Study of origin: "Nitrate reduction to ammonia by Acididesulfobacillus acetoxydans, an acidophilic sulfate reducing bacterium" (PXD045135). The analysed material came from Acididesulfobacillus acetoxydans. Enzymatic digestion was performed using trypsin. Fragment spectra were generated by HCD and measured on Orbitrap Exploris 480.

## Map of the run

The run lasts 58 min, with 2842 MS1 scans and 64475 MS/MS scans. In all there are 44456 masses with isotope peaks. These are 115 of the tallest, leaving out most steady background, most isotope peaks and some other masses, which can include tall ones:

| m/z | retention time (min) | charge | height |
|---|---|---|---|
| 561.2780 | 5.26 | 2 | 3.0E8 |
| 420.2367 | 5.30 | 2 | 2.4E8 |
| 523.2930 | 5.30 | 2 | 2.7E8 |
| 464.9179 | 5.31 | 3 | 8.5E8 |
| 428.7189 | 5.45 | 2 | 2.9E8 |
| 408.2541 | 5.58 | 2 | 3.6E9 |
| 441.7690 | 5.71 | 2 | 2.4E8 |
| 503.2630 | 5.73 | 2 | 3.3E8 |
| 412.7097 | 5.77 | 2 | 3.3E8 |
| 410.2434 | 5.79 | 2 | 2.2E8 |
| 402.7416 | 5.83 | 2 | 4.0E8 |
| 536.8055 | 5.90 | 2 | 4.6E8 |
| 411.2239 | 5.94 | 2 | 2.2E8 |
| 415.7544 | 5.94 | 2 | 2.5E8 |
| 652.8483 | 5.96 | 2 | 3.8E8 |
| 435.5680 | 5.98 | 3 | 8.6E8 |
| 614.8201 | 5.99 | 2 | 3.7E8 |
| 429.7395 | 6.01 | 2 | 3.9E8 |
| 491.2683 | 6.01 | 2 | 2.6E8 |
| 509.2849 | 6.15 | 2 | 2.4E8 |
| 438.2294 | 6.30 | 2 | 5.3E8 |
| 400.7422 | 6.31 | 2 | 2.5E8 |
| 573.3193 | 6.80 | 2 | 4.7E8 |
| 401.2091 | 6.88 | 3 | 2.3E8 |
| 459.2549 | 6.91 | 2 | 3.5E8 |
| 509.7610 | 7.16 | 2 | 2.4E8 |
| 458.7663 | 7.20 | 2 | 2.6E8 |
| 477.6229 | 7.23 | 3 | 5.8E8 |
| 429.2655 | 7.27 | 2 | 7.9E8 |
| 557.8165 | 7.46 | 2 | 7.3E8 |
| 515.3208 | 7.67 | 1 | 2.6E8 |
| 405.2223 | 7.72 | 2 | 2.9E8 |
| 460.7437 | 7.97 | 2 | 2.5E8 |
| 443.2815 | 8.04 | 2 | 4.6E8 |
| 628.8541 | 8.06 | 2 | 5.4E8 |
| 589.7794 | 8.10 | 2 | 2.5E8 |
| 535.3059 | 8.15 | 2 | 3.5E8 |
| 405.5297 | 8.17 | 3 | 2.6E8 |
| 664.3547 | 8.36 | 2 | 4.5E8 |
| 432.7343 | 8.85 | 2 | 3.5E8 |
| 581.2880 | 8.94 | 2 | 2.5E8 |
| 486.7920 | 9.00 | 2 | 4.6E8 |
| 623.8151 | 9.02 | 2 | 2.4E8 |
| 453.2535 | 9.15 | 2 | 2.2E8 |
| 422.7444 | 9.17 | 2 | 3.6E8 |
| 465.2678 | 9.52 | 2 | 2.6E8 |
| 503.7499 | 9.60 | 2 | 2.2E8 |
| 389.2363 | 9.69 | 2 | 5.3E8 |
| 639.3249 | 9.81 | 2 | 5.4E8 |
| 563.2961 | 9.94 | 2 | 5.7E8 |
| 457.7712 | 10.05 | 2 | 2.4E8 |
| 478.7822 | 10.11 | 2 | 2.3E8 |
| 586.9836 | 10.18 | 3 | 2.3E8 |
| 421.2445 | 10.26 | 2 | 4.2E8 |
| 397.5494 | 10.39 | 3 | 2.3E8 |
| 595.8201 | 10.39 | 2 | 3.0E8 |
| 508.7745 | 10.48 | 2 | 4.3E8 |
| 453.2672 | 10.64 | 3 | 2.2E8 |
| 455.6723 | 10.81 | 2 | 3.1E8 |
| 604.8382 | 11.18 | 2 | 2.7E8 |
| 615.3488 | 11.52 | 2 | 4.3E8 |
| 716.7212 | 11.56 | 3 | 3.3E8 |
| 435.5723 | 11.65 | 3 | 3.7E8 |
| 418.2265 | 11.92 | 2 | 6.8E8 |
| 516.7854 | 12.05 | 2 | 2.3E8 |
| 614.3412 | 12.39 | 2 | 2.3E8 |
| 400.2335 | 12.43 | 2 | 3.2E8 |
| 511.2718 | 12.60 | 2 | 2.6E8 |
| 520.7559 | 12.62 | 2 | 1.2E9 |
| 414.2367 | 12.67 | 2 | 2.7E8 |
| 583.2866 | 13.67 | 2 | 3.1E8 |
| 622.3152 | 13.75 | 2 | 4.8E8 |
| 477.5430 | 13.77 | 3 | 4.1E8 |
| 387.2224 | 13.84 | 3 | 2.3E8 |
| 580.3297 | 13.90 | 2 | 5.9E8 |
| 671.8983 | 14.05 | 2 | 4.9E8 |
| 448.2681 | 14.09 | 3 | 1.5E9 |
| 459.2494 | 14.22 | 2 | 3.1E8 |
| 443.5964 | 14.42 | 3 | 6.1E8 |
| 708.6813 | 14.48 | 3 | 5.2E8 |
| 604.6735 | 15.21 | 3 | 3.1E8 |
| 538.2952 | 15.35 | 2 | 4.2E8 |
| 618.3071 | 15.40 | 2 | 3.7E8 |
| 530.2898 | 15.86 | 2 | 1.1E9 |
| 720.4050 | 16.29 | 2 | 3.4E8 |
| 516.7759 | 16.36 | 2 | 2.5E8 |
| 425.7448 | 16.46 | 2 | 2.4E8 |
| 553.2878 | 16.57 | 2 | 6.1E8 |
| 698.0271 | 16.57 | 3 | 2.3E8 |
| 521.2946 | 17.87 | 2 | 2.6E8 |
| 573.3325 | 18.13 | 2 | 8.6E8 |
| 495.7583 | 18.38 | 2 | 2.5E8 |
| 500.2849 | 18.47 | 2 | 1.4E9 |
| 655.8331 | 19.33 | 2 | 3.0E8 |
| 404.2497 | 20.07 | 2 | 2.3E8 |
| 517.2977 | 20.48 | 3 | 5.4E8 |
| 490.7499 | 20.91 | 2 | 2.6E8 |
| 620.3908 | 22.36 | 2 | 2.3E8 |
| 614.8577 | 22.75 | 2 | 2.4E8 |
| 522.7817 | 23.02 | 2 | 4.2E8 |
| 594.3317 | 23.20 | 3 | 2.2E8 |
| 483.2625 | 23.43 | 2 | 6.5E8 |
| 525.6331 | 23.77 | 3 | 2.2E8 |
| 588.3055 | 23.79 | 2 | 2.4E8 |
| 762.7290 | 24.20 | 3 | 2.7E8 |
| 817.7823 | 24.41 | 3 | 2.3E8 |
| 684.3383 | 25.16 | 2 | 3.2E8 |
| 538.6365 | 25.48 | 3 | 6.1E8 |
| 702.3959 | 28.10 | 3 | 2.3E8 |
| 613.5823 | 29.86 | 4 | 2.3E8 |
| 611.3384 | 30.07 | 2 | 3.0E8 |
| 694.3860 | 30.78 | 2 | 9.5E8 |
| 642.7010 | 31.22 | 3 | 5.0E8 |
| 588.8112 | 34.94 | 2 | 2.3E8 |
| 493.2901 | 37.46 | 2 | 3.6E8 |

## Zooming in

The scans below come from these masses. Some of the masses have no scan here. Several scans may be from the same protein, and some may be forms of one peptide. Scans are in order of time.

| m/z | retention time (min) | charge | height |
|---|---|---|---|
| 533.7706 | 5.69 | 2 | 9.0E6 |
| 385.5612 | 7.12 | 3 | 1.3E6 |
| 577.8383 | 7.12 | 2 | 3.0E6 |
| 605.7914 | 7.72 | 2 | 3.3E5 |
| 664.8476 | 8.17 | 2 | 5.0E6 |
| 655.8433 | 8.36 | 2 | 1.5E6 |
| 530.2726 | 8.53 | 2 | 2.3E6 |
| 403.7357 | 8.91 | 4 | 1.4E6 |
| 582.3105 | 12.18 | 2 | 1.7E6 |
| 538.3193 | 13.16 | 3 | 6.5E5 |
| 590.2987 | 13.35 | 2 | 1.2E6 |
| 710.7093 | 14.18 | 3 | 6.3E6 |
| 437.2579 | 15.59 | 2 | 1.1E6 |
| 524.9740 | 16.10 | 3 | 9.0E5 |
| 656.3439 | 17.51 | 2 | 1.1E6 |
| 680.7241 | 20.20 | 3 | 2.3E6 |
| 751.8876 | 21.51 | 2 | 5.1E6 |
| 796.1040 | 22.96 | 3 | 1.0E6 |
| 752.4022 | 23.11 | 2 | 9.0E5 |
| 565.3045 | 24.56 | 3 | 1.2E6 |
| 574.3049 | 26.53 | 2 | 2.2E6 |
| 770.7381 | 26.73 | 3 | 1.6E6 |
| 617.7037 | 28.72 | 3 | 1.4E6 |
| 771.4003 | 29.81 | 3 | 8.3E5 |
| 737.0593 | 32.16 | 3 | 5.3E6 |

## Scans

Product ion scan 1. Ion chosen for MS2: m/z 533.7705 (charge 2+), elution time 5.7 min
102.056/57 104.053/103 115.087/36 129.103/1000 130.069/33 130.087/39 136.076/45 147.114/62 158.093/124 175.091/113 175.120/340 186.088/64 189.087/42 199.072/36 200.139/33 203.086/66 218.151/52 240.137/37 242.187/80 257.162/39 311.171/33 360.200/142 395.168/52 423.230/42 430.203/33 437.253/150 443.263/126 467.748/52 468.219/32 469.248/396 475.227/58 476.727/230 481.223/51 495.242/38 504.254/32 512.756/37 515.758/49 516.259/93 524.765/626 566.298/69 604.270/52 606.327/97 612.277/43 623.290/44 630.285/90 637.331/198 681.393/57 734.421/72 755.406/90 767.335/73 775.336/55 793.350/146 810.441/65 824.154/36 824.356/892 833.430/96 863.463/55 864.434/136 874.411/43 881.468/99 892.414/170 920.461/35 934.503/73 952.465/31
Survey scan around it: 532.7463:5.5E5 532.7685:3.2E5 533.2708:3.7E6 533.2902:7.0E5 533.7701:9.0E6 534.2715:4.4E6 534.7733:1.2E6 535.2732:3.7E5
Possible peptides: {"ESGRAEYVR": 0.99}
Source protein: Tryptophan synthase beta chain (trpB, A0A8S0VXM0)
Ions assigned: a1 at 102.06 | imm Y at 136.08 | y1-NH3 at 158.09 | y1 at 175.12 | a2 at 189.09 | b2-H2O at 199.07 | y2-NH3 at 257.16 | b4 at 430.20 | y3 at 437.25 | y8²⁺ at 469.25 | parent-H2O²⁺ at 524.77 | y4 at 566.30 | b6-H2O at 612.28 | b6 at 630.29 | y5 at 637.33 | b7-H2O at 775.34 | b7 at 793.35 | y7-NH3 at 833.43 | b8-H2O at 874.41 | b8 at 892.41 | y8-NH3 at 920.46
Probable co-eluting peptide: MAEKYPQAK/2 at m/z 533.28, with y1 at 147.11 | b2 at 203.09 | y2 at 218.15 | y4 at 443.26 | y5 at 606.33 | b5 at 623.29 | y6 at 734.42 | y7 at 863.46 | y8 at 934.50

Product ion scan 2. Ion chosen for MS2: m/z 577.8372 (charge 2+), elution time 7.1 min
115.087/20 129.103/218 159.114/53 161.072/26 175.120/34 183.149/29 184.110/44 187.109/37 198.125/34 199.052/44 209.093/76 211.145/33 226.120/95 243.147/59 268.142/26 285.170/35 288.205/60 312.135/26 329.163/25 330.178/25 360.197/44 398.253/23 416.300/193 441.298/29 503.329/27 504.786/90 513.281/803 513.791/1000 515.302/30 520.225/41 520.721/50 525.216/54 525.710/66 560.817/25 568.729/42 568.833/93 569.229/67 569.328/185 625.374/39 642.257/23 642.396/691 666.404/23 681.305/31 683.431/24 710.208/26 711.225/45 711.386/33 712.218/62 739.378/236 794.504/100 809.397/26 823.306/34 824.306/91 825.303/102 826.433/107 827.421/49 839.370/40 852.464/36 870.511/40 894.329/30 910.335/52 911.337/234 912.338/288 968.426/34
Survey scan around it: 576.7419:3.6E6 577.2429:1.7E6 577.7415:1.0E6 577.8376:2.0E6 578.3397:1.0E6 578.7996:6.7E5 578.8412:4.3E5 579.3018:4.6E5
Possible peptides: {"AGRLDPELRK": 0.99}
Source protein: Transcriptional regulator (DEACI_2473, A0ABM9REX9)
Ions assigned: y1-H2O at 129.10 | b3-NH3 at 268.14 | b3 at 285.17 | b4 at 398.25 | y3 at 416.30 | b9²⁺ at 504.79 | b5 at 513.28 | parent-H2O²⁺ at 568.83 | parent-NH3²⁺ at 569.33 | y5-NH3 at 625.37 | y5 at 642.40 | a7 at 711.39 | b7 at 739.38 | b8 at 852.46 | y7 at 870.51

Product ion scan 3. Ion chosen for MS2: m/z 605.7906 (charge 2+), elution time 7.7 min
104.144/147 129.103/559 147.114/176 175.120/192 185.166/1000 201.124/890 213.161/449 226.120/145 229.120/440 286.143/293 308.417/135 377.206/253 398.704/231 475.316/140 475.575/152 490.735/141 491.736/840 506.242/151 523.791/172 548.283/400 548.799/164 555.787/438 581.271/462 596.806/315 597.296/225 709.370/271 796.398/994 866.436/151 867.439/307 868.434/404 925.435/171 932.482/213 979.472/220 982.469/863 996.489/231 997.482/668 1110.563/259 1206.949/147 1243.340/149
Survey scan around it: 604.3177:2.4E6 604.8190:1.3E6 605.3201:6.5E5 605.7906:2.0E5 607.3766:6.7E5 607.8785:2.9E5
Possible peptides: {"DLGESKYNER": 0.99}
Source protein: Galactokinase (galK, A0A8S0W381)
Ions assigned: y1 at 175.12 | a2 at 201.12 | b2 at 229.12 | b3 at 286.14 | y6²⁺ at 398.70 | y8²⁺ at 491.74 | y9²⁺ at 548.28 | y4 at 581.27 | y5 at 709.37 | y6 at 796.40 | y7 at 925.44 | y8 at 982.47

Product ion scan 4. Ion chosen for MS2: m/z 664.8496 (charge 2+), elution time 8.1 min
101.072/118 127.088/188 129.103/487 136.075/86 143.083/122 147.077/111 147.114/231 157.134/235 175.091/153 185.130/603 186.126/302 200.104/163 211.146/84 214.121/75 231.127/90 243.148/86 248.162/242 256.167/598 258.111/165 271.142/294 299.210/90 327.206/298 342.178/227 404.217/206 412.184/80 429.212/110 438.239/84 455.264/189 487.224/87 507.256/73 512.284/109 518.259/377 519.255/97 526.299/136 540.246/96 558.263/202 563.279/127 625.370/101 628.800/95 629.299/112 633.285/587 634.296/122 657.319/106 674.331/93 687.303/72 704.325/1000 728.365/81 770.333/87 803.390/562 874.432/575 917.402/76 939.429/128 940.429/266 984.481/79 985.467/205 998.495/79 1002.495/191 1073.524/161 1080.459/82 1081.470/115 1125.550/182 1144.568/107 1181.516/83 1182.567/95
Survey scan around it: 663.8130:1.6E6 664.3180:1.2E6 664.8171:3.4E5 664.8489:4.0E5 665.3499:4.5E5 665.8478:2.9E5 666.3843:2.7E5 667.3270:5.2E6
Possible peptides: {"LAAAQAVAN(deam)NKEQ": 0.90, "LAAAQAVANN(deam)KEQ": 0.10}
Source protein: Pyruvate, phosphate dikinase (DEACI_1288, A0A8S0X7P4)
Ions assigned (best match): imm Q at 101.07 | internal-AA at 143.08 | y1 at 147.08 | a2 at 157.13 | b2 at 185.13 | internal-AQ at 200.10 | internal-AAA at 214.12 | internal-NK at 243.15 | b3 at 256.17 | y2-H2O at 258.11 | internal-AAQ at 271.14 | a4 at 299.21 | b4 at 327.21 | internal-AAAQ at 342.18 | y3 at 404.22 | internal-AN(deam)NK at 429.21 | b5-NH3 at 438.24 | b5 at 455.26 | y4 at 518.26 | b6 at 526.30 | b7 at 625.37 | y5 at 633.29 | y6-NH3 at 687.30 | y6 at 704.33 | y7 at 803.39 | y8 at 874.43 | y9-H2O at 984.48 | y9-NH3 at 985.47 | y9 at 1002.50 | y10 at 1073.52 | y11 at 1144.57

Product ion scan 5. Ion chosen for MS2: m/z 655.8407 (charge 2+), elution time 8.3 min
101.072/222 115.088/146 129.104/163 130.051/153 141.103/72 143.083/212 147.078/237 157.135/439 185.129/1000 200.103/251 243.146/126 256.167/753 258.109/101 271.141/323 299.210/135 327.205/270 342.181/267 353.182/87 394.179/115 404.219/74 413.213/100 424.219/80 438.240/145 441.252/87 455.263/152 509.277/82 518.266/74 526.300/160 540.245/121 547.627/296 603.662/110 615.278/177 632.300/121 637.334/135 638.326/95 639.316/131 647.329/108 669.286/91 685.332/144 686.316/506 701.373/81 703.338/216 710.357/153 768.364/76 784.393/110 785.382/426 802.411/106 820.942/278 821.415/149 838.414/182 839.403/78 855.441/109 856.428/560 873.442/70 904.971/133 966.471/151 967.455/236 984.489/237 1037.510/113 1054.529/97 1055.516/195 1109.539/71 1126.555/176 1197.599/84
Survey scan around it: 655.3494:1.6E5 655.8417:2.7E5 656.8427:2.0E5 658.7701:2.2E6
Possible peptides: none found

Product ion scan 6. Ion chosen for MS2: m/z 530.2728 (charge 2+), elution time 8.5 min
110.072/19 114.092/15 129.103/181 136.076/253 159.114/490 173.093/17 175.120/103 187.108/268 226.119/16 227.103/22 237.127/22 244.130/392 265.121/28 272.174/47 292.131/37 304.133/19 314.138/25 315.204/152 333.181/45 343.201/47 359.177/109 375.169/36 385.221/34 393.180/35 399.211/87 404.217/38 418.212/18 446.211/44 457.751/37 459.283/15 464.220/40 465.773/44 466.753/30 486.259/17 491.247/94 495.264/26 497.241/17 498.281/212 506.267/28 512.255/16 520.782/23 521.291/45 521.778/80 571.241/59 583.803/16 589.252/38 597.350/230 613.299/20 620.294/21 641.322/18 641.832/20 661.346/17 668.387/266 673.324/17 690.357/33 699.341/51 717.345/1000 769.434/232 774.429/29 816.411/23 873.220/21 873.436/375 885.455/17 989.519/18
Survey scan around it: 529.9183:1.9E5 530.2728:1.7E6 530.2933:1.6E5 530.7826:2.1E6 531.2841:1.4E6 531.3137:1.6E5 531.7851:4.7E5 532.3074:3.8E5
Possible peptides: {"SVGVPESAGEK": 0.99}
Source protein: Tryptophan synthase beta chain (trpB, A0A8S0VXM0)
Ions assigned: y1-H2O at 129.10 | a2 at 159.11 | b2 at 187.11 | b3-H2O at 226.12 | internal-PE at 227.10 | y5-H2O²⁺ at 237.13 | b3 at 244.13 | internal-PES at 314.14 | a4 at 315.20 | y3 at 333.18 | b4 at 343.20 | y7²⁺ at 359.18 | y4 at 404.22 | y5 at 491.25 | internal-PESAGE at 571.24 | y6 at 620.29 | y7-H2O at 699.34 | y7 at 717.35 | y8 at 816.41 | y9 at 873.44
Probable co-eluting peptide: AGYTAVVSHR/2 at m/z 530.78, with y1 at 175.12 | b3 at 292.13 | b4 at 393.18 | y3 at 399.21 | b5 at 464.22 | y4 at 498.28 | y5 at 597.35 | y6 at 668.39 | y7 at 769.43 | y9 at 989.52

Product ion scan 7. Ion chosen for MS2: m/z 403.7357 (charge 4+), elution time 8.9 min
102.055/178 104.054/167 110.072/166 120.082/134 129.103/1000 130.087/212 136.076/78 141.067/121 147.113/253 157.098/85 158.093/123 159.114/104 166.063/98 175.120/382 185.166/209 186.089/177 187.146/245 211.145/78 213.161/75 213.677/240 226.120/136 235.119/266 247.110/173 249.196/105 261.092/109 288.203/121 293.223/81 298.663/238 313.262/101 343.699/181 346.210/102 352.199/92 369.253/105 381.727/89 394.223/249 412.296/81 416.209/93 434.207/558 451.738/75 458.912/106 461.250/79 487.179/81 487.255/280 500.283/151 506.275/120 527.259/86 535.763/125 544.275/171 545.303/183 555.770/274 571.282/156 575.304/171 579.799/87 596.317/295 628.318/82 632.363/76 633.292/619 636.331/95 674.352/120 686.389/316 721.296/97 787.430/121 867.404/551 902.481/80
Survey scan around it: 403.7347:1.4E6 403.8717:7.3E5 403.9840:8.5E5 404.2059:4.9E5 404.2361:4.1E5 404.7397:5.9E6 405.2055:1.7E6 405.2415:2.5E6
Possible peptides: {"LKVLANADTPKDAQK": 0.98}
Source protein: Pyruvate, phosphate dikinase (DEACI_1288, A0A8S0X7P4)
Ions assigned: y1-H2O at 129.10 | y1-NH3 at 130.09 | y1 at 147.11 | a3 at 313.26 | y6²⁺ at 343.70 | y3 at 346.21 | y7²⁺ at 394.22 | internal-KVLA at 412.30 | y8²⁺ at 451.74 | y9²⁺ at 487.26 | y14³⁺ at 500.28 | y10-NH3²⁺ at 535.76 | y10²⁺ at 544.28 | y11-NH3²⁺ at 571.28 | y11²⁺ at 579.80 | y12²⁺ at 636.33 | y6 at 686.39 | y7 at 787.43 | y8 at 902.48

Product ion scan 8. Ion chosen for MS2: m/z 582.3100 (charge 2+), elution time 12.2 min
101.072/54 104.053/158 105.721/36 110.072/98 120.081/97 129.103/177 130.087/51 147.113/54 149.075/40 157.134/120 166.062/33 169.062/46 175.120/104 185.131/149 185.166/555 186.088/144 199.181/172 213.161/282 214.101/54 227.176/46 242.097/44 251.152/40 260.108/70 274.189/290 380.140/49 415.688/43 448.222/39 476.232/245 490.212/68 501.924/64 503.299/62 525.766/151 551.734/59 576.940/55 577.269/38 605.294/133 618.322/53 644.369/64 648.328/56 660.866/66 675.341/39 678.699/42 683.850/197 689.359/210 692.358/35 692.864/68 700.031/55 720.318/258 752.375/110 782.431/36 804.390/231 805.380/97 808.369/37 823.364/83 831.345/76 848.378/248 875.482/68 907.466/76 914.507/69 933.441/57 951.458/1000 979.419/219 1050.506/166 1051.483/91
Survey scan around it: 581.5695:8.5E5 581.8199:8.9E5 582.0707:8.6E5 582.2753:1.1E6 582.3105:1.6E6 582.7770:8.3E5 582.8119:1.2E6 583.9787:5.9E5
Possible peptides: {"IVFDADRAEK": 0.99}
Source protein: Pyruvate, phosphate dikinase (DEACI_1288, A0A8S0X7P4)
Ions assigned: imm F at 120.08 | y1-H2O at 129.10 | y1-NH3 at 130.09 | y1 at 147.11 | a2 at 185.17 | b2 at 213.16 | y8²⁺ at 476.23 | y4 at 503.30 | y9²⁺ at 525.77 | y5 at 618.32 | y6 at 689.36 | y7 at 804.39 | y8-H2O at 933.44 | y8 at 951.46
Probable co-eluting peptide: LAMQDSEDVR/2 at m/z 582.27, with y1 at 175.12 | b2 at 185.13 | y2 at 274.19 | y5 at 605.29 | y6 at 720.32 | y7 at 848.38 | y8 at 979.42

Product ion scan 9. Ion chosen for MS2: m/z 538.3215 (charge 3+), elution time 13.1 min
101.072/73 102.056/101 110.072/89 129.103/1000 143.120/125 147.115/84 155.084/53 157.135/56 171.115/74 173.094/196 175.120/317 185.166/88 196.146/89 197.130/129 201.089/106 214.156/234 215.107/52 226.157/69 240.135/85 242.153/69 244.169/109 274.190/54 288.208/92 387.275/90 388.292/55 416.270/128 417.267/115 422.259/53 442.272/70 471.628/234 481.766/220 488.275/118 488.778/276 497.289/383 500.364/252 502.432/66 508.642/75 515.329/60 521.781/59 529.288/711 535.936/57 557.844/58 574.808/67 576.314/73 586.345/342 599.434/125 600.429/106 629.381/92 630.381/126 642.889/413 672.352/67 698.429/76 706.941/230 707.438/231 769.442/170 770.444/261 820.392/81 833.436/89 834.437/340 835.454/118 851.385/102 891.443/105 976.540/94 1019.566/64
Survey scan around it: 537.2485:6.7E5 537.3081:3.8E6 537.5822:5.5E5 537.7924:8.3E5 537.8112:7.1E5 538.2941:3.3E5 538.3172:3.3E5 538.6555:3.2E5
Possible peptides: {"AEKLGNSGEKVILVR": 0.99}
Source protein: Pyruvate, phosphate dikinase (DEACI_1288, A0A8S0X7P4)
Ions assigned: imm E at 102.06 | a2 at 173.09 | y1 at 175.12 | b2 at 201.09 | y2 at 274.19 | y3 at 387.28 | b4 at 442.27 | y13³⁺ at 471.63 | y4 at 500.36 | y10²⁺ at 557.84 | y11²⁺ at 586.35 | y5 at 599.43 | y12²⁺ at 642.89 | y13-NH3²⁺ at 698.43 | y13²⁺ at 706.94 | y13²⁺ M+1 at 707.44

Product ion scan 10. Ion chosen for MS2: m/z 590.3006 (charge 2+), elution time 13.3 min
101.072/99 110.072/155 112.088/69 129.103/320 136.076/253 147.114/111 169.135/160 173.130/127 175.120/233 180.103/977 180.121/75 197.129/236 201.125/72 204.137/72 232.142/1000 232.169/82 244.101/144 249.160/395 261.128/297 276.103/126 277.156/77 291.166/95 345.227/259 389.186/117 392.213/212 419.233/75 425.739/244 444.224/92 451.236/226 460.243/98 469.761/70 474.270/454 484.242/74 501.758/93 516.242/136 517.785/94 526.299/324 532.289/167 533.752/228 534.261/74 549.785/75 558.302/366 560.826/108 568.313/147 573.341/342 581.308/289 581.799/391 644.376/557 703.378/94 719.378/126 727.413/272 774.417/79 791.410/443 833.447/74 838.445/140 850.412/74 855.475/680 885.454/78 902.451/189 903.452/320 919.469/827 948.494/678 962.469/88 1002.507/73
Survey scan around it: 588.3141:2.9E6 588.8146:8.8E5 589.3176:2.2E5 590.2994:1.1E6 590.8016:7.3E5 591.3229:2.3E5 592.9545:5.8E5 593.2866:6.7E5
Possible peptides: {"LM(ox)QM(ox)AVELGR": 0.99}
Source protein: Pyruvate, phosphate dikinase (DEACI_1288, A0A8S0X7P4)
Ions assigned: imm Q at 101.07 | imm R-NH3 at 112.09 | y1 at 175.12 | b2-CH4SO at 197.13 | y2 at 232.14 | b2 at 261.13 | y3 at 345.23 | b3 at 389.19 | y8-H2O²⁺ at 451.24 | y8²⁺ at 460.24 | y4 at 474.27 | y9-CH4SO²⁺ at 501.76 | y9²⁺ at 533.75 | parent-CH4SO²⁺ at 558.30 | y5 at 573.34 | y6 at 644.38 | y7-CH4SO at 727.41 | y7 at 791.41 | y8-CH4SO at 855.48 | y8-NH3 at 902.45 | y8 at 919.47 | y9-CH4SO at 1002.51

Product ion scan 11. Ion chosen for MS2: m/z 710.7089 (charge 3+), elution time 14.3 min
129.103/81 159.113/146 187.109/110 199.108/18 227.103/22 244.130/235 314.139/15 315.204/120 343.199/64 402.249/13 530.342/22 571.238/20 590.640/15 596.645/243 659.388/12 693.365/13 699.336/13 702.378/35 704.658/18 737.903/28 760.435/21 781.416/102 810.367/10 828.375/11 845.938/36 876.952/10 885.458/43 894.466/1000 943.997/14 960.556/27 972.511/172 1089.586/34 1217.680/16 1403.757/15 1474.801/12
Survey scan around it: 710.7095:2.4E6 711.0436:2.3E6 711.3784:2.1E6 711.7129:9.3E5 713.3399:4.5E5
Compared with scan 6, this peptide measures about 1070.57 Da heavier. Recurring here: that scan's b2, b3 and b4. Shifted by that mass, divided by the ion's charge: that scan's y3 to 1403.76 (y13 here), y4 to 1474.80 (y14 here), y7²⁺ to 894.47 (y17²⁺ here).
Possible peptides: {"SVGVPESAGEKESLTEKGGLR": 0.99}
Source protein: Tryptophan synthase beta chain (trpB, A0A8S0VXM0)
Ions assigned: a2 at 159.11 | b2 at 187.11 | internal-PE-CO at 199.11 | internal-PE at 227.10 | b3 at 244.13 | internal-PES at 314.14 | a4 at 315.20 | b4 at 343.20 | y4 at 402.25 | y5 at 530.34 | internal-PESAGE at 571.24 | y6 at 659.39 | y13²⁺ at 702.38 | y14²⁺ at 737.90 | y7 at 760.44 | y15²⁺ at 781.42 | y16²⁺ at 845.94 | y17-H2O²⁺ at 885.46 | y17²⁺ at 894.47 | y18²⁺ at 944.00 | y9 at 960.56 | y19²⁺ at 972.51 | y10 at 1089.59 | y11 at 1217.68 | y13 at 1403.76 | y14 at 1474.80

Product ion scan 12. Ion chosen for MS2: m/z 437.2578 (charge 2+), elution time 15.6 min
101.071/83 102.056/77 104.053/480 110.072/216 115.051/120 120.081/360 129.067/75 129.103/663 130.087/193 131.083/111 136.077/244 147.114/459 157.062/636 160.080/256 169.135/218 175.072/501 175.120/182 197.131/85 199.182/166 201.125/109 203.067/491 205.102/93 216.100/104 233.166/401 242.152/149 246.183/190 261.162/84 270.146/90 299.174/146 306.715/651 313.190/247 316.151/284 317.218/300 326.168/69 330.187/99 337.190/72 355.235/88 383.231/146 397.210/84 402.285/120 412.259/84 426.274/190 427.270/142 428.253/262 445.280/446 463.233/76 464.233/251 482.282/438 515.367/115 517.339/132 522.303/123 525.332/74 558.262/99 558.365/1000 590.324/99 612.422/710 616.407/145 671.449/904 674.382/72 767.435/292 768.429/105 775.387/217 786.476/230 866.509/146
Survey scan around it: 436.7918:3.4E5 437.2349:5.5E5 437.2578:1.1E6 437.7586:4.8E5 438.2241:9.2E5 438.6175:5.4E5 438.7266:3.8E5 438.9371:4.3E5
Possible peptides: {"SDLIQAVK": 0.99}
Source protein: Cystathionine beta-lyase protein involved in aluminum resistance (DEACI_2612, A0A8S0WZG9)
Ions assigned: imm Q at 101.07 | y1-H2O at 129.10 | y1-NH3 at 130.09 | y1 at 147.11 | a2 at 175.07 | b2 at 203.07 | y2 at 246.18 | internal-QAV at 299.17 | internal-IQA at 313.19 | b3 at 316.15 | y3 at 317.22 | internal-LIQ at 355.24 | internal-IQAV at 412.26 | internal-LIQA at 426.27 | y4-H2O at 427.27 | parent-H2O²⁺ at 428.25 | y4 at 445.28 | y5 at 558.37 | y6 at 671.45 | y7 at 786.48

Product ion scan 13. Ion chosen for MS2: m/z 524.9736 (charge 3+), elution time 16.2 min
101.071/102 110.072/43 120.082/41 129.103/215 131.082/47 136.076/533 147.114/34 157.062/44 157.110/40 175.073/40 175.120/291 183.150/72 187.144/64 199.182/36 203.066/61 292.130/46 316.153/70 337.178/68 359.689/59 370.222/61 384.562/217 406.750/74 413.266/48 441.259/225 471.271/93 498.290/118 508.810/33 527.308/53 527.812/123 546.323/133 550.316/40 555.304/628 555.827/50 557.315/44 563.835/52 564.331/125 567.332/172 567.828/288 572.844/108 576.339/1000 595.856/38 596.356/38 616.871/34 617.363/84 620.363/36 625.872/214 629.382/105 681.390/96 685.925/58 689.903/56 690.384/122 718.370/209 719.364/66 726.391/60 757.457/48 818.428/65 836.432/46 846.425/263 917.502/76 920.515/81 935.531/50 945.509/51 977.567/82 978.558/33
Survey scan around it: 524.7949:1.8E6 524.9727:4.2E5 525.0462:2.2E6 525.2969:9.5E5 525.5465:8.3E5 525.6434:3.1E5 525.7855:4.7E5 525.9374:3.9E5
Relative to scan 12, the neutral mass is about 699.40 Da heavier. Shared peaks include scan 12's b2, b3 and y1.
Possible peptides: {"SDLIQAVKLNSKEK": 0.90}
Source protein: Cystathionine beta-lyase protein involved in aluminum resistance (DEACI_2612, A0A8S0WZG9)
Ions assigned: imm Q at 101.07 | y1-H2O at 129.10 | y1 at 147.11 | a2 at 175.07 | b2 at 203.07 | b3 at 316.15 | y9²⁺ at 508.81 | y10-H2O²⁺ at 563.84 | y10-NH3²⁺ at 564.33 | y10²⁺ at 572.84 | b11-H2O²⁺ at 576.34 | y11²⁺ at 629.38 | y12²⁺ at 685.93
Probable co-eluting peptide: RVGGANYQVPIEVRPERR/4 at m/z 524.80, with y1 at 175.12 | b4 at 370.22 | b5 at 441.26 | b6 at 555.30 | y4 at 557.32 | b7 at 718.37 | b8 at 846.43

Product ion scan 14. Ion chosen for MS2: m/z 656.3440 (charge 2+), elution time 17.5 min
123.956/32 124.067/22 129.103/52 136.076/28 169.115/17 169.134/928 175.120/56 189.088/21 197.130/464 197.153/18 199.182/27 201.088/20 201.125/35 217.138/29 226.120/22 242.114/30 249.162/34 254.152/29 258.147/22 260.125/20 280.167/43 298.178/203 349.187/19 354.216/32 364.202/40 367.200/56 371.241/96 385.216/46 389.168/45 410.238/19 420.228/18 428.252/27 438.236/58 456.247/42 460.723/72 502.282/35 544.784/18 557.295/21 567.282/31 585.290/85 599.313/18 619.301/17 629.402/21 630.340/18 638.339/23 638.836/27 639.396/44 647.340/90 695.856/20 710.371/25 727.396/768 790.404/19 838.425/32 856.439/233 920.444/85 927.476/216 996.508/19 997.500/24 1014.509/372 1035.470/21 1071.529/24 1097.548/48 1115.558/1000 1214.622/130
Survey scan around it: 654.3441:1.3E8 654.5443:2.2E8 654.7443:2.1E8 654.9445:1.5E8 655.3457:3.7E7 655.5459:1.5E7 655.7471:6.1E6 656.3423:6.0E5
Possible peptides: {"KETPMGPPLADR": 0.90}
Source protein: Methylene-fatty-acyl-phospholipid synthase/demethylmenaquinone methyltransferase (DEACI_2567, A0A8S0XC23)
Ions assigned: y1 at 175.12 | b2 at 258.15 | a4 at 428.25 | b4-H2O at 438.24 | b4 at 456.25 | parent-H2O²⁺ at 647.34 | b8 at 838.43 | y8 at 856.44

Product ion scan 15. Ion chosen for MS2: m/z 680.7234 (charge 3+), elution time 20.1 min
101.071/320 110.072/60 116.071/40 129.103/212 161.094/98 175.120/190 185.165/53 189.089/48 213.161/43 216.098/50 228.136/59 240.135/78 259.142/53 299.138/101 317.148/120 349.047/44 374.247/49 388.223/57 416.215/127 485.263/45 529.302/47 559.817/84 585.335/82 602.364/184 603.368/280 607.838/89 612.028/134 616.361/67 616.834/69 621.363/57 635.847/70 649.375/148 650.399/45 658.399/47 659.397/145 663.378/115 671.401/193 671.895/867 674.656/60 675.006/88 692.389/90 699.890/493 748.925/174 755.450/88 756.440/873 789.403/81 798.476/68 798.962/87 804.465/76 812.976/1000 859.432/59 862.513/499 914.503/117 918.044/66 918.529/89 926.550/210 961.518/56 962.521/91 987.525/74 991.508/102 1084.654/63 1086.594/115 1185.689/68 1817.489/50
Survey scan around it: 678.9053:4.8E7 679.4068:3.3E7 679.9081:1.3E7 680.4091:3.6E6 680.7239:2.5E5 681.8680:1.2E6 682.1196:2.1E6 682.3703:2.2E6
Possible peptides: {"TSQVLLTQEELPERIRK": 0.90}
Source protein: Cystathionine beta-lyase protein involved in aluminum resistance (DEACI_2612, A0A8S0WZG9)
Ions assigned: imm Q at 101.07 | y1-H2O at 129.10 | a2 at 161.09 | internal-VL-CO at 185.17 | b2 at 189.09 | internal-VL at 213.16 | internal-SQ at 216.10 | internal-QV at 228.14 | b3-H2O at 299.14 | b3 at 317.15 | a4 at 388.22 | b4 at 416.22 | b5 at 529.30 | y9²⁺ at 585.34 | y10²⁺ at 649.38 | y11²⁺ at 699.89 | y12²⁺ at 756.44 | y13-NH3²⁺ at 804.47 | y13²⁺ at 812.98 | y14²⁺ at 862.51 | y15-NH3²⁺ at 918.04 | y15²⁺ at 926.55

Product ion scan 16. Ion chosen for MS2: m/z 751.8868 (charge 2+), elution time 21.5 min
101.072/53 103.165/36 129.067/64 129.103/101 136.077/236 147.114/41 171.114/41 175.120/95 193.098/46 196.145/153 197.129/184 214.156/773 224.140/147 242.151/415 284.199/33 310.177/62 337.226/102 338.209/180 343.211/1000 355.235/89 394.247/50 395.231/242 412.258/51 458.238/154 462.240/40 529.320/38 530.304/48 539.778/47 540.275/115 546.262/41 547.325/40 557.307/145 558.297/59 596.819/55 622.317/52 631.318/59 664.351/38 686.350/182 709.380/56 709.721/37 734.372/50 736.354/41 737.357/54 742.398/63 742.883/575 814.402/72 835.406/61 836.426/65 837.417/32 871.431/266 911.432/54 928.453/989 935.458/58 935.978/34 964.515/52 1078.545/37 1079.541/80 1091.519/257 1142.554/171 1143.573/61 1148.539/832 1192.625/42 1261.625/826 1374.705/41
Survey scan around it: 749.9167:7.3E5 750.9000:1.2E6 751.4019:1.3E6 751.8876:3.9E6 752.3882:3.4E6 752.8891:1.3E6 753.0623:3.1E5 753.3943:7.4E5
Possible peptides: {"QILGYGGQEVDPAR": 0.99}
Source protein: L-lactate permease (DEACI_1642, A0A8S0W7P4)
Ions assigned: a1 at 101.07 | imm Y at 136.08 | internal-LG at 171.11 | y1 at 175.12 | a2 at 214.16 | b2-H2O at 224.14 | b2 at 242.15 | internal-ILG at 284.20 | b3-H2O at 337.23 | b3-NH3 at 338.21 | y3 at 343.21 | b3 at 355.24 | b4-H2O at 394.25 | b4-NH3 at 395.23 | b4 at 412.26 | y4 at 458.24 | y5-NH3 at 540.28 | y10²⁺ at 546.26 | y5 at 557.31 | b5-NH3 at 558.30 | y12²⁺ at 631.32 | y6 at 686.35 | parent-H2O²⁺ at 742.88 | y7 at 814.40 | y8 at 871.43 | y9-NH3 at 911.43 | y9 at 928.45 | y10 at 1091.52 | b11-H2O at 1142.55 | y11 at 1148.54 | y12 at 1261.63 | y13 at 1374.71

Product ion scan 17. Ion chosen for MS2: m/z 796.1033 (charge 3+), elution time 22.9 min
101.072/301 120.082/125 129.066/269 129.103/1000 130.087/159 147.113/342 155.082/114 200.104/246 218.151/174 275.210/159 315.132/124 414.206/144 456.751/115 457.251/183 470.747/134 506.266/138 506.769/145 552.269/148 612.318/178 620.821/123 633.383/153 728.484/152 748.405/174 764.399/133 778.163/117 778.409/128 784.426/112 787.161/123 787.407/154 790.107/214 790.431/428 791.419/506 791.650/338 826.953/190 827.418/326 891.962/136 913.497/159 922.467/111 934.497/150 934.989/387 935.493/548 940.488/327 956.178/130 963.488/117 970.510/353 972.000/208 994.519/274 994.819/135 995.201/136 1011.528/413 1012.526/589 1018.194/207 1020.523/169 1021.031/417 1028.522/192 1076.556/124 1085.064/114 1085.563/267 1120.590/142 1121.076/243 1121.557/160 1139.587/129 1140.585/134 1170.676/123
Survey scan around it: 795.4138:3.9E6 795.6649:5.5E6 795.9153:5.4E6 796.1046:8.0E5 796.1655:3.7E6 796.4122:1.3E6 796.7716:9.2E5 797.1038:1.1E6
Possible peptides: {"EDLNHTGAHKINNTLGQVLLAK": 0.90}
Source protein: Tryptophan synthase beta chain (trpB, A0A8S0VXM0)
Ions assigned: imm Q at 101.07 | y1-H2O at 129.10 | y1-NH3 at 130.09 | y1 at 147.11 | y2 at 218.15 | b10²⁺ at 552.27 | y12-H2O²⁺ at 633.38 | parent-H2O³⁺ at 790.11 | parent-NH3³⁺ at 790.43 | b17²⁺ at 922.47 | b18-NH3²⁺ at 963.49 | b18²⁺ at 972.00 | b19²⁺ at 1028.52 | b20-NH3²⁺ at 1076.56 | b20²⁺ at 1085.06 | b20²⁺ M+1 at 1085.56 | b21²⁺ at 1120.59 | y11 at 1170.68

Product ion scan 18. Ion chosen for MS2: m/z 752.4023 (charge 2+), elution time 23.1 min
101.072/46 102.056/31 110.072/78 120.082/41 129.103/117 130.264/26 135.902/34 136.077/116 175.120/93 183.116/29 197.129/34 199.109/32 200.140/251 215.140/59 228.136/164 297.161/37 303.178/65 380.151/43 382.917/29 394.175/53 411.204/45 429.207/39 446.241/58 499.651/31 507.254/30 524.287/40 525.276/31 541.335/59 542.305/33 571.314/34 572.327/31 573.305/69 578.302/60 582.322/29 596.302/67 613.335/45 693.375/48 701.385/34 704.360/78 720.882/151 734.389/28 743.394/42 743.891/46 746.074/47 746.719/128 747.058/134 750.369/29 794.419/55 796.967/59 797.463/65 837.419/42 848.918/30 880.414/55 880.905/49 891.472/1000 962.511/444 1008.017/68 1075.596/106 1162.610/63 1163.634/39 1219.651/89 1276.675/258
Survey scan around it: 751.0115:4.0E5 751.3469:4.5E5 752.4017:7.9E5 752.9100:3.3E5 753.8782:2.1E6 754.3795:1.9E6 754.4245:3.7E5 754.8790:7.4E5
Possible peptides: {"NLGGSLAPTGGYIAGR": 0.99}
Source protein: Cystathionine beta-lyase protein involved in aluminum resistance (DEACI_2612, A0A8S0WZG9)
Ions assigned: imm Y at 136.08 | y1 at 175.12 | internal-PT at 199.11 | a2 at 200.14 | b2 at 228.14 | y3 at 303.18 | b5-H2O at 411.20 | b5 at 429.21 | y9²⁺ at 446.24 | b6-H2O at 524.29 | b6-NH3 at 525.28 | y12-NH3²⁺ at 573.31 | b7-NH3 at 596.30 | b7 at 613.34 | y7 at 693.38 | parent-H2O²⁺ at 743.39 | parent-NH3²⁺ at 743.89 | y8 at 794.42 | y9 at 891.47 | y10 at 962.51 | y11 at 1075.60 | y13 at 1219.65 | y14 at 1276.68

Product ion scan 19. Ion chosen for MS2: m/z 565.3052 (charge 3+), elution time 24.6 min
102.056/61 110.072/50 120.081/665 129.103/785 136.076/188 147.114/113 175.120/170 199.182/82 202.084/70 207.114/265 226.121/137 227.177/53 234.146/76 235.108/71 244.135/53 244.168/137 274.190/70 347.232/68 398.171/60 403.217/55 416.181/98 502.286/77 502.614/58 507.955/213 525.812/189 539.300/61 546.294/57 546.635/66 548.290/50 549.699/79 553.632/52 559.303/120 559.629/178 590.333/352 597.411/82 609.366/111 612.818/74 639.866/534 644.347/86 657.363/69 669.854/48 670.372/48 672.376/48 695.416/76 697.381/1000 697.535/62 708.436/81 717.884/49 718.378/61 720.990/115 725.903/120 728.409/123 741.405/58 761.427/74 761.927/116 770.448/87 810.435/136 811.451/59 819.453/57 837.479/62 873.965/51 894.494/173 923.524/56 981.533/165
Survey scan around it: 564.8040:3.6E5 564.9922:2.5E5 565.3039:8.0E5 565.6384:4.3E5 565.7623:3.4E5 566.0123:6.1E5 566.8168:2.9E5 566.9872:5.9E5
Possible peptides: {"GDKDVETLSAYLARR": 0.90}
Source protein: Tryptophan synthase beta chain (trpB, A0A8S0VXM0)
Ions assigned: imm E at 102.06 | imm Y at 136.08 | y1 at 175.12 | b4-H2O at 398.17 | b4 at 416.18 | y13³⁺ at 507.96 | y9²⁺ at 525.81 | y14³⁺ at 546.29 | parent-H2O³⁺ at 559.30 | parent-NH3³⁺ at 559.63 | y10²⁺ at 590.33 | y11²⁺ at 639.87 | y12²⁺ at 697.38 | y13²⁺ at 761.43 | y13²⁺ M+1 at 761.93 | y14-NH3²⁺ at 810.44 | y7-NH3 at 819.45
Probable co-eluting peptide: FSGEVYVLSK/2 at m/z 564.80, with y1 at 147.11 | y2 at 234.15 | b2 at 235.11 | y3 at 347.23 | y5 at 609.37 | y6 at 708.44 | y7 at 837.48 | y9 at 981.53

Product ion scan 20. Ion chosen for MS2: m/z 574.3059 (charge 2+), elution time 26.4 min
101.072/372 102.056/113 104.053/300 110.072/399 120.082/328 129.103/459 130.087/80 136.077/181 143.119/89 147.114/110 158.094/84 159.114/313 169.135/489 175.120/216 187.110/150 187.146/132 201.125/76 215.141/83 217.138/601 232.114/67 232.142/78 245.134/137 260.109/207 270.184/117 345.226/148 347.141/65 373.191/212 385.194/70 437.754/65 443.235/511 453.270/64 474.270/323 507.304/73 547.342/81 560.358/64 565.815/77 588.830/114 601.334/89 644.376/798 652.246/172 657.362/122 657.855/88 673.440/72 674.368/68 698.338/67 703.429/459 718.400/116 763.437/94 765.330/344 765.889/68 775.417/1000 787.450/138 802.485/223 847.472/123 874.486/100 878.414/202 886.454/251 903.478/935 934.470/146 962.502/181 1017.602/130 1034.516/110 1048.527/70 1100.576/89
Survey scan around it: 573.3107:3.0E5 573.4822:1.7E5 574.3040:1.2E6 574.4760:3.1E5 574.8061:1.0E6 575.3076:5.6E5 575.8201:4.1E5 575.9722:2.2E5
Compared with scan 10, this peptide measures about 31.99 Da lighter. Recurring here: scan 10's y1, y2, y3, y4 and y6.
Possible peptides: {"LMQMAVELGR": 0.99}
Source protein: Pyruvate, phosphate dikinase (DEACI_1288, A0A8S0X7P4)
Ions assigned: imm Q at 101.07 | imm E at 102.06 | imm M at 104.05 | y1-NH3 at 158.09 | y1 at 175.12 | a2 at 217.14 | internal-MQ-CO at 232.11 | y2 at 232.14 | b2 at 245.13 | internal-MQ at 260.11 | y3 at 345.23 | b3 at 373.19 | y8-H2O²⁺ at 443.24 | y4 at 474.27 | y6 at 644.38 | y7 at 775.42 | y8-NH3 at 886.45 | y8 at 903.48 | y9 at 1034.52

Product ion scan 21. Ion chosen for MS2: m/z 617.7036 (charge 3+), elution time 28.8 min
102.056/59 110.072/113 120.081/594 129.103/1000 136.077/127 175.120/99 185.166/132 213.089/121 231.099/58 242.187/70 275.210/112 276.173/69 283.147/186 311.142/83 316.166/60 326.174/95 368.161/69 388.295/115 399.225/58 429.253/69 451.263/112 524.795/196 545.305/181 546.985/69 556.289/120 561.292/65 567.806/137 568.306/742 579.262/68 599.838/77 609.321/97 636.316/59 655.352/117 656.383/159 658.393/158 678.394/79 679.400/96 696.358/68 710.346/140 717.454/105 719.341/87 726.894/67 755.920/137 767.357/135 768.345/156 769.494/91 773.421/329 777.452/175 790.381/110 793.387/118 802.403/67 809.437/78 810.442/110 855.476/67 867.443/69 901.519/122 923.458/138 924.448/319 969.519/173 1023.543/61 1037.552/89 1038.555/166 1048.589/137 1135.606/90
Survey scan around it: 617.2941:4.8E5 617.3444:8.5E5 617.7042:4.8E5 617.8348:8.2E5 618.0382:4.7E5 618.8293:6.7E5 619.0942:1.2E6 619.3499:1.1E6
Possible peptides: {"LVKPAFLINSIVHTNGK": 0.90}
Source protein: Transcriptional regulator (DEACI_2473, A0ABM9REX9)
Ions assigned: imm H at 110.07 | imm F at 120.08 | y1-H2O at 129.10 | a2 at 185.17 | y15³⁺ at 546.99 | y5 at 556.29 | y6 at 655.35 | y14²⁺ at 755.92 | b7 at 769.49 | y8 at 855.48 | y9 at 969.52

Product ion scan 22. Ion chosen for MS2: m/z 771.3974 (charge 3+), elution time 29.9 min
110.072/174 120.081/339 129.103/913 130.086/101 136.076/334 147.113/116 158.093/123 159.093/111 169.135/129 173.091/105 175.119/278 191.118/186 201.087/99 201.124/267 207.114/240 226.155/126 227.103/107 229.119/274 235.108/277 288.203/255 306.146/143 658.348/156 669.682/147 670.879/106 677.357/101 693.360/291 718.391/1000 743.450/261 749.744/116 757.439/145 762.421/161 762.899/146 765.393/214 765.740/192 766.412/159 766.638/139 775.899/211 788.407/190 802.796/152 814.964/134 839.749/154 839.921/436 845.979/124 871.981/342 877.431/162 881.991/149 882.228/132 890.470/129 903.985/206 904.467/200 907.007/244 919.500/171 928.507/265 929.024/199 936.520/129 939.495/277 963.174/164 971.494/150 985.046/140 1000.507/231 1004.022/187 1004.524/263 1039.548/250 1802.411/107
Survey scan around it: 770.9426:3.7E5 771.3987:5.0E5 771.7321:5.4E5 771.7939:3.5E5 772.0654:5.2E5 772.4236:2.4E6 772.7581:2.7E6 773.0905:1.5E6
Possible peptides: {"AYAEAKQDPAFTEEFGRLLR": 0.90}
Source protein: Tryptophan synthase beta chain (trpB, A0A8S0VXM0)
Ions assigned: imm F at 120.08 | imm Y at 136.08 | y1-NH3 at 158.09 | y1 at 175.12 | a2 at 207.11 | b2 at 235.11 | y2 at 288.20 | b3 at 306.15 | y17³⁺ at 669.68 | y18³⁺ at 693.36 | y12²⁺ at 718.39 | parent-H2O³⁺ at 765.39 | y13²⁺ at 775.90 | y14²⁺ at 839.92 | y15²⁺ at 903.99 | y16²⁺ at 939.50 | y17²⁺ at 1004.02 | y17²⁺ M+1 at 1004.52 | y18²⁺ at 1039.55

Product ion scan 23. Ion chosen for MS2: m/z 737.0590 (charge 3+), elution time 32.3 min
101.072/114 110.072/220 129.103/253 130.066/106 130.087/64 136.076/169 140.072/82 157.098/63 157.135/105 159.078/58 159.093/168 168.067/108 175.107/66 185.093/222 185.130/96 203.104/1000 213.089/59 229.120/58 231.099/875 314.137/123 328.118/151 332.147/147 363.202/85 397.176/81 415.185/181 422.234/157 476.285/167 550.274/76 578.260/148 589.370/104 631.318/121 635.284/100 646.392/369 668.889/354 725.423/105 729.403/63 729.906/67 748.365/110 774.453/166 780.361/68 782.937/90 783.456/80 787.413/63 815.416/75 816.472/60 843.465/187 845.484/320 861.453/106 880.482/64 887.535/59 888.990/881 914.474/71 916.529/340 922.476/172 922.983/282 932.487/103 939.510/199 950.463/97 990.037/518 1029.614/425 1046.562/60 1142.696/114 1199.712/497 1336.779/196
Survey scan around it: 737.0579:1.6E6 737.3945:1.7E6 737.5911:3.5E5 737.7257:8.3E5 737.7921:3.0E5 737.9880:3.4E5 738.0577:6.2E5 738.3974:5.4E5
Possible peptides: {"TETTPDDIHGILAAQGILTSR": 0.99}
Source protein: Pyruvate, phosphate dikinase (DEACI_1288, A0A8S0X7P4)
Ions assigned: imm Q at 101.07 | imm H at 110.07 | internal-LA-CO at 157.14 | internal-LA at 185.13 | a2 at 203.10 | b2-H2O at 213.09 | internal-DI at 229.12 | b2 at 231.10 | b3-H2O at 314.14 | internal-PDD at 328.12 | b3 at 332.15 | y3 at 363.20 | b4-H2O at 415.19 | y4 at 476.29 | internal-PDDIH at 578.26 | y5 at 589.37 | internal-PDDIHG at 635.28 | y6 at 646.39 | y13²⁺ at 668.89 | y7 at 774.45 | y15²⁺ at 782.94 | y8 at 845.48 | y17-NH3²⁺ at 880.48 | y17²⁺ at 888.99 | y9 at 916.53 | y18²⁺ at 939.51 | y19²⁺ at 990.04 | y10 at 1029.61 | y11 at 1142.70 | y12 at 1199.71 | y13 at 1336.78

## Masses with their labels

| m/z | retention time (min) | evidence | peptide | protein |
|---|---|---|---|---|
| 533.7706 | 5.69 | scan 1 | ESGRAEYVR | trpB |
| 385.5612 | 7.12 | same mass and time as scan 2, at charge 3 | AGRLDPELRK | Transcriptional regulator (A0ABM9REX9) |
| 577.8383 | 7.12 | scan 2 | AGRLDPELRK | Transcriptional regulator (A0ABM9REX9) |
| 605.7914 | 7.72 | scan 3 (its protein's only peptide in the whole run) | DLGESKYNER | galK (rests on one peptide) |
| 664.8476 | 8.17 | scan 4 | LAAAQAVAN(deam)NKEQ (site uncertain) | Pyruvate, phosphate dikinase (A0A8S0X7P4) |
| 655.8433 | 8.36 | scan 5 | unassigned | - |
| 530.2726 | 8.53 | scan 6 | SVGVPESAGEK | trpB |
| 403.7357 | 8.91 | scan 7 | LKVLANADTPKDAQK | Pyruvate, phosphate dikinase (A0A8S0X7P4) |
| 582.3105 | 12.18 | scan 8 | IVFDADRAEK | Pyruvate, phosphate dikinase (A0A8S0X7P4) |
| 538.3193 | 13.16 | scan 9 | AEKLGNSGEKVILVR | Pyruvate, phosphate dikinase (A0A8S0X7P4) |
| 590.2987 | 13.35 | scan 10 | LM(ox)QM(ox)AVELGR | Pyruvate, phosphate dikinase (A0A8S0X7P4) |
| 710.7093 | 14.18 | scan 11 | SVGVPESAGEKESLTEKGGLR | trpB |
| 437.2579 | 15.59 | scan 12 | SDLIQAVK | Cystathionine beta-lyase protein involved in aluminum resistance (A0A8S0WZG9) |
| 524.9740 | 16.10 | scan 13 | SDLIQAVKLNSKEK | Cystathionine beta-lyase protein involved in aluminum resistance (A0A8S0WZG9) |
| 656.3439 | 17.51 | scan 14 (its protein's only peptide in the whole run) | KETPMGPPLADR | Methylene-fatty-acyl-phospholipid synthase/demethylmenaquinone methyltransferase (A0A8S0XC23) (rests on one peptide) |
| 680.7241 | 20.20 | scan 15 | TSQVLLTQEELPERIRK | Cystathionine beta-lyase protein involved in aluminum resistance (A0A8S0WZG9) |
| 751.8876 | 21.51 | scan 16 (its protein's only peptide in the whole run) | QILGYGGQEVDPAR | L-lactate permease (A0A8S0W7P4) (rests on one peptide) |
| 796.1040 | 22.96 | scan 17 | EDLNHTGAHKINNTLGQVLLAK | trpB |
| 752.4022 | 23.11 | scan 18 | NLGGSLAPTGGYIAGR | Cystathionine beta-lyase protein involved in aluminum resistance (A0A8S0WZG9) |
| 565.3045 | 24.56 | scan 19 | GDKDVETLSAYLARR | trpB |
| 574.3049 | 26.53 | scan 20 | LMQMAVELGR | Pyruvate, phosphate dikinase (A0A8S0X7P4) |
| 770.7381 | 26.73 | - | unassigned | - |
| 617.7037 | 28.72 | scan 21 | LVKPAFLINSIVHTNGK | Transcriptional regulator (A0ABM9REX9) |
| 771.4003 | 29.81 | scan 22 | AYAEAKQDPAFTEEFGRLLR | trpB |
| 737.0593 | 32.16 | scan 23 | TETTPDDIHGILAAQGILTSR | Pyruvate, phosphate dikinase (A0A8S0X7P4) |

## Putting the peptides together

- Scans 1, 6, 11, 17, 19 and 22: 6 peptides of Tryptophan synthase beta chain (trpB, A0A8S0VXM0). These scans cover residues 6-26, 74-93, 122-143, 362-370 and 423-437 of its 441 residues.
- Scans 2 and 21: 2 peptides of Transcriptional regulator (DEACI_2473, A0ABM9REX9). These scans cover residues 246-262 and 354-363 of its 455 residues.
- Scans 4, 7, 8, 9, 10, 20 and 23: 6 peptides of Pyruvate, phosphate dikinase (DEACI_1288, A0A8S0X7P4). These scans cover residues 403-445, 530-544, 815-824 and 868-880 of its 880 residues.
- Scans 12, 13, 15 and 18: 4 peptides of Cystathionine beta-lyase protein involved in aluminum resistance (DEACI_2612, A0A8S0WZG9). These scans cover residues 2-18, 239-254 and 325-338 of its 425 residues.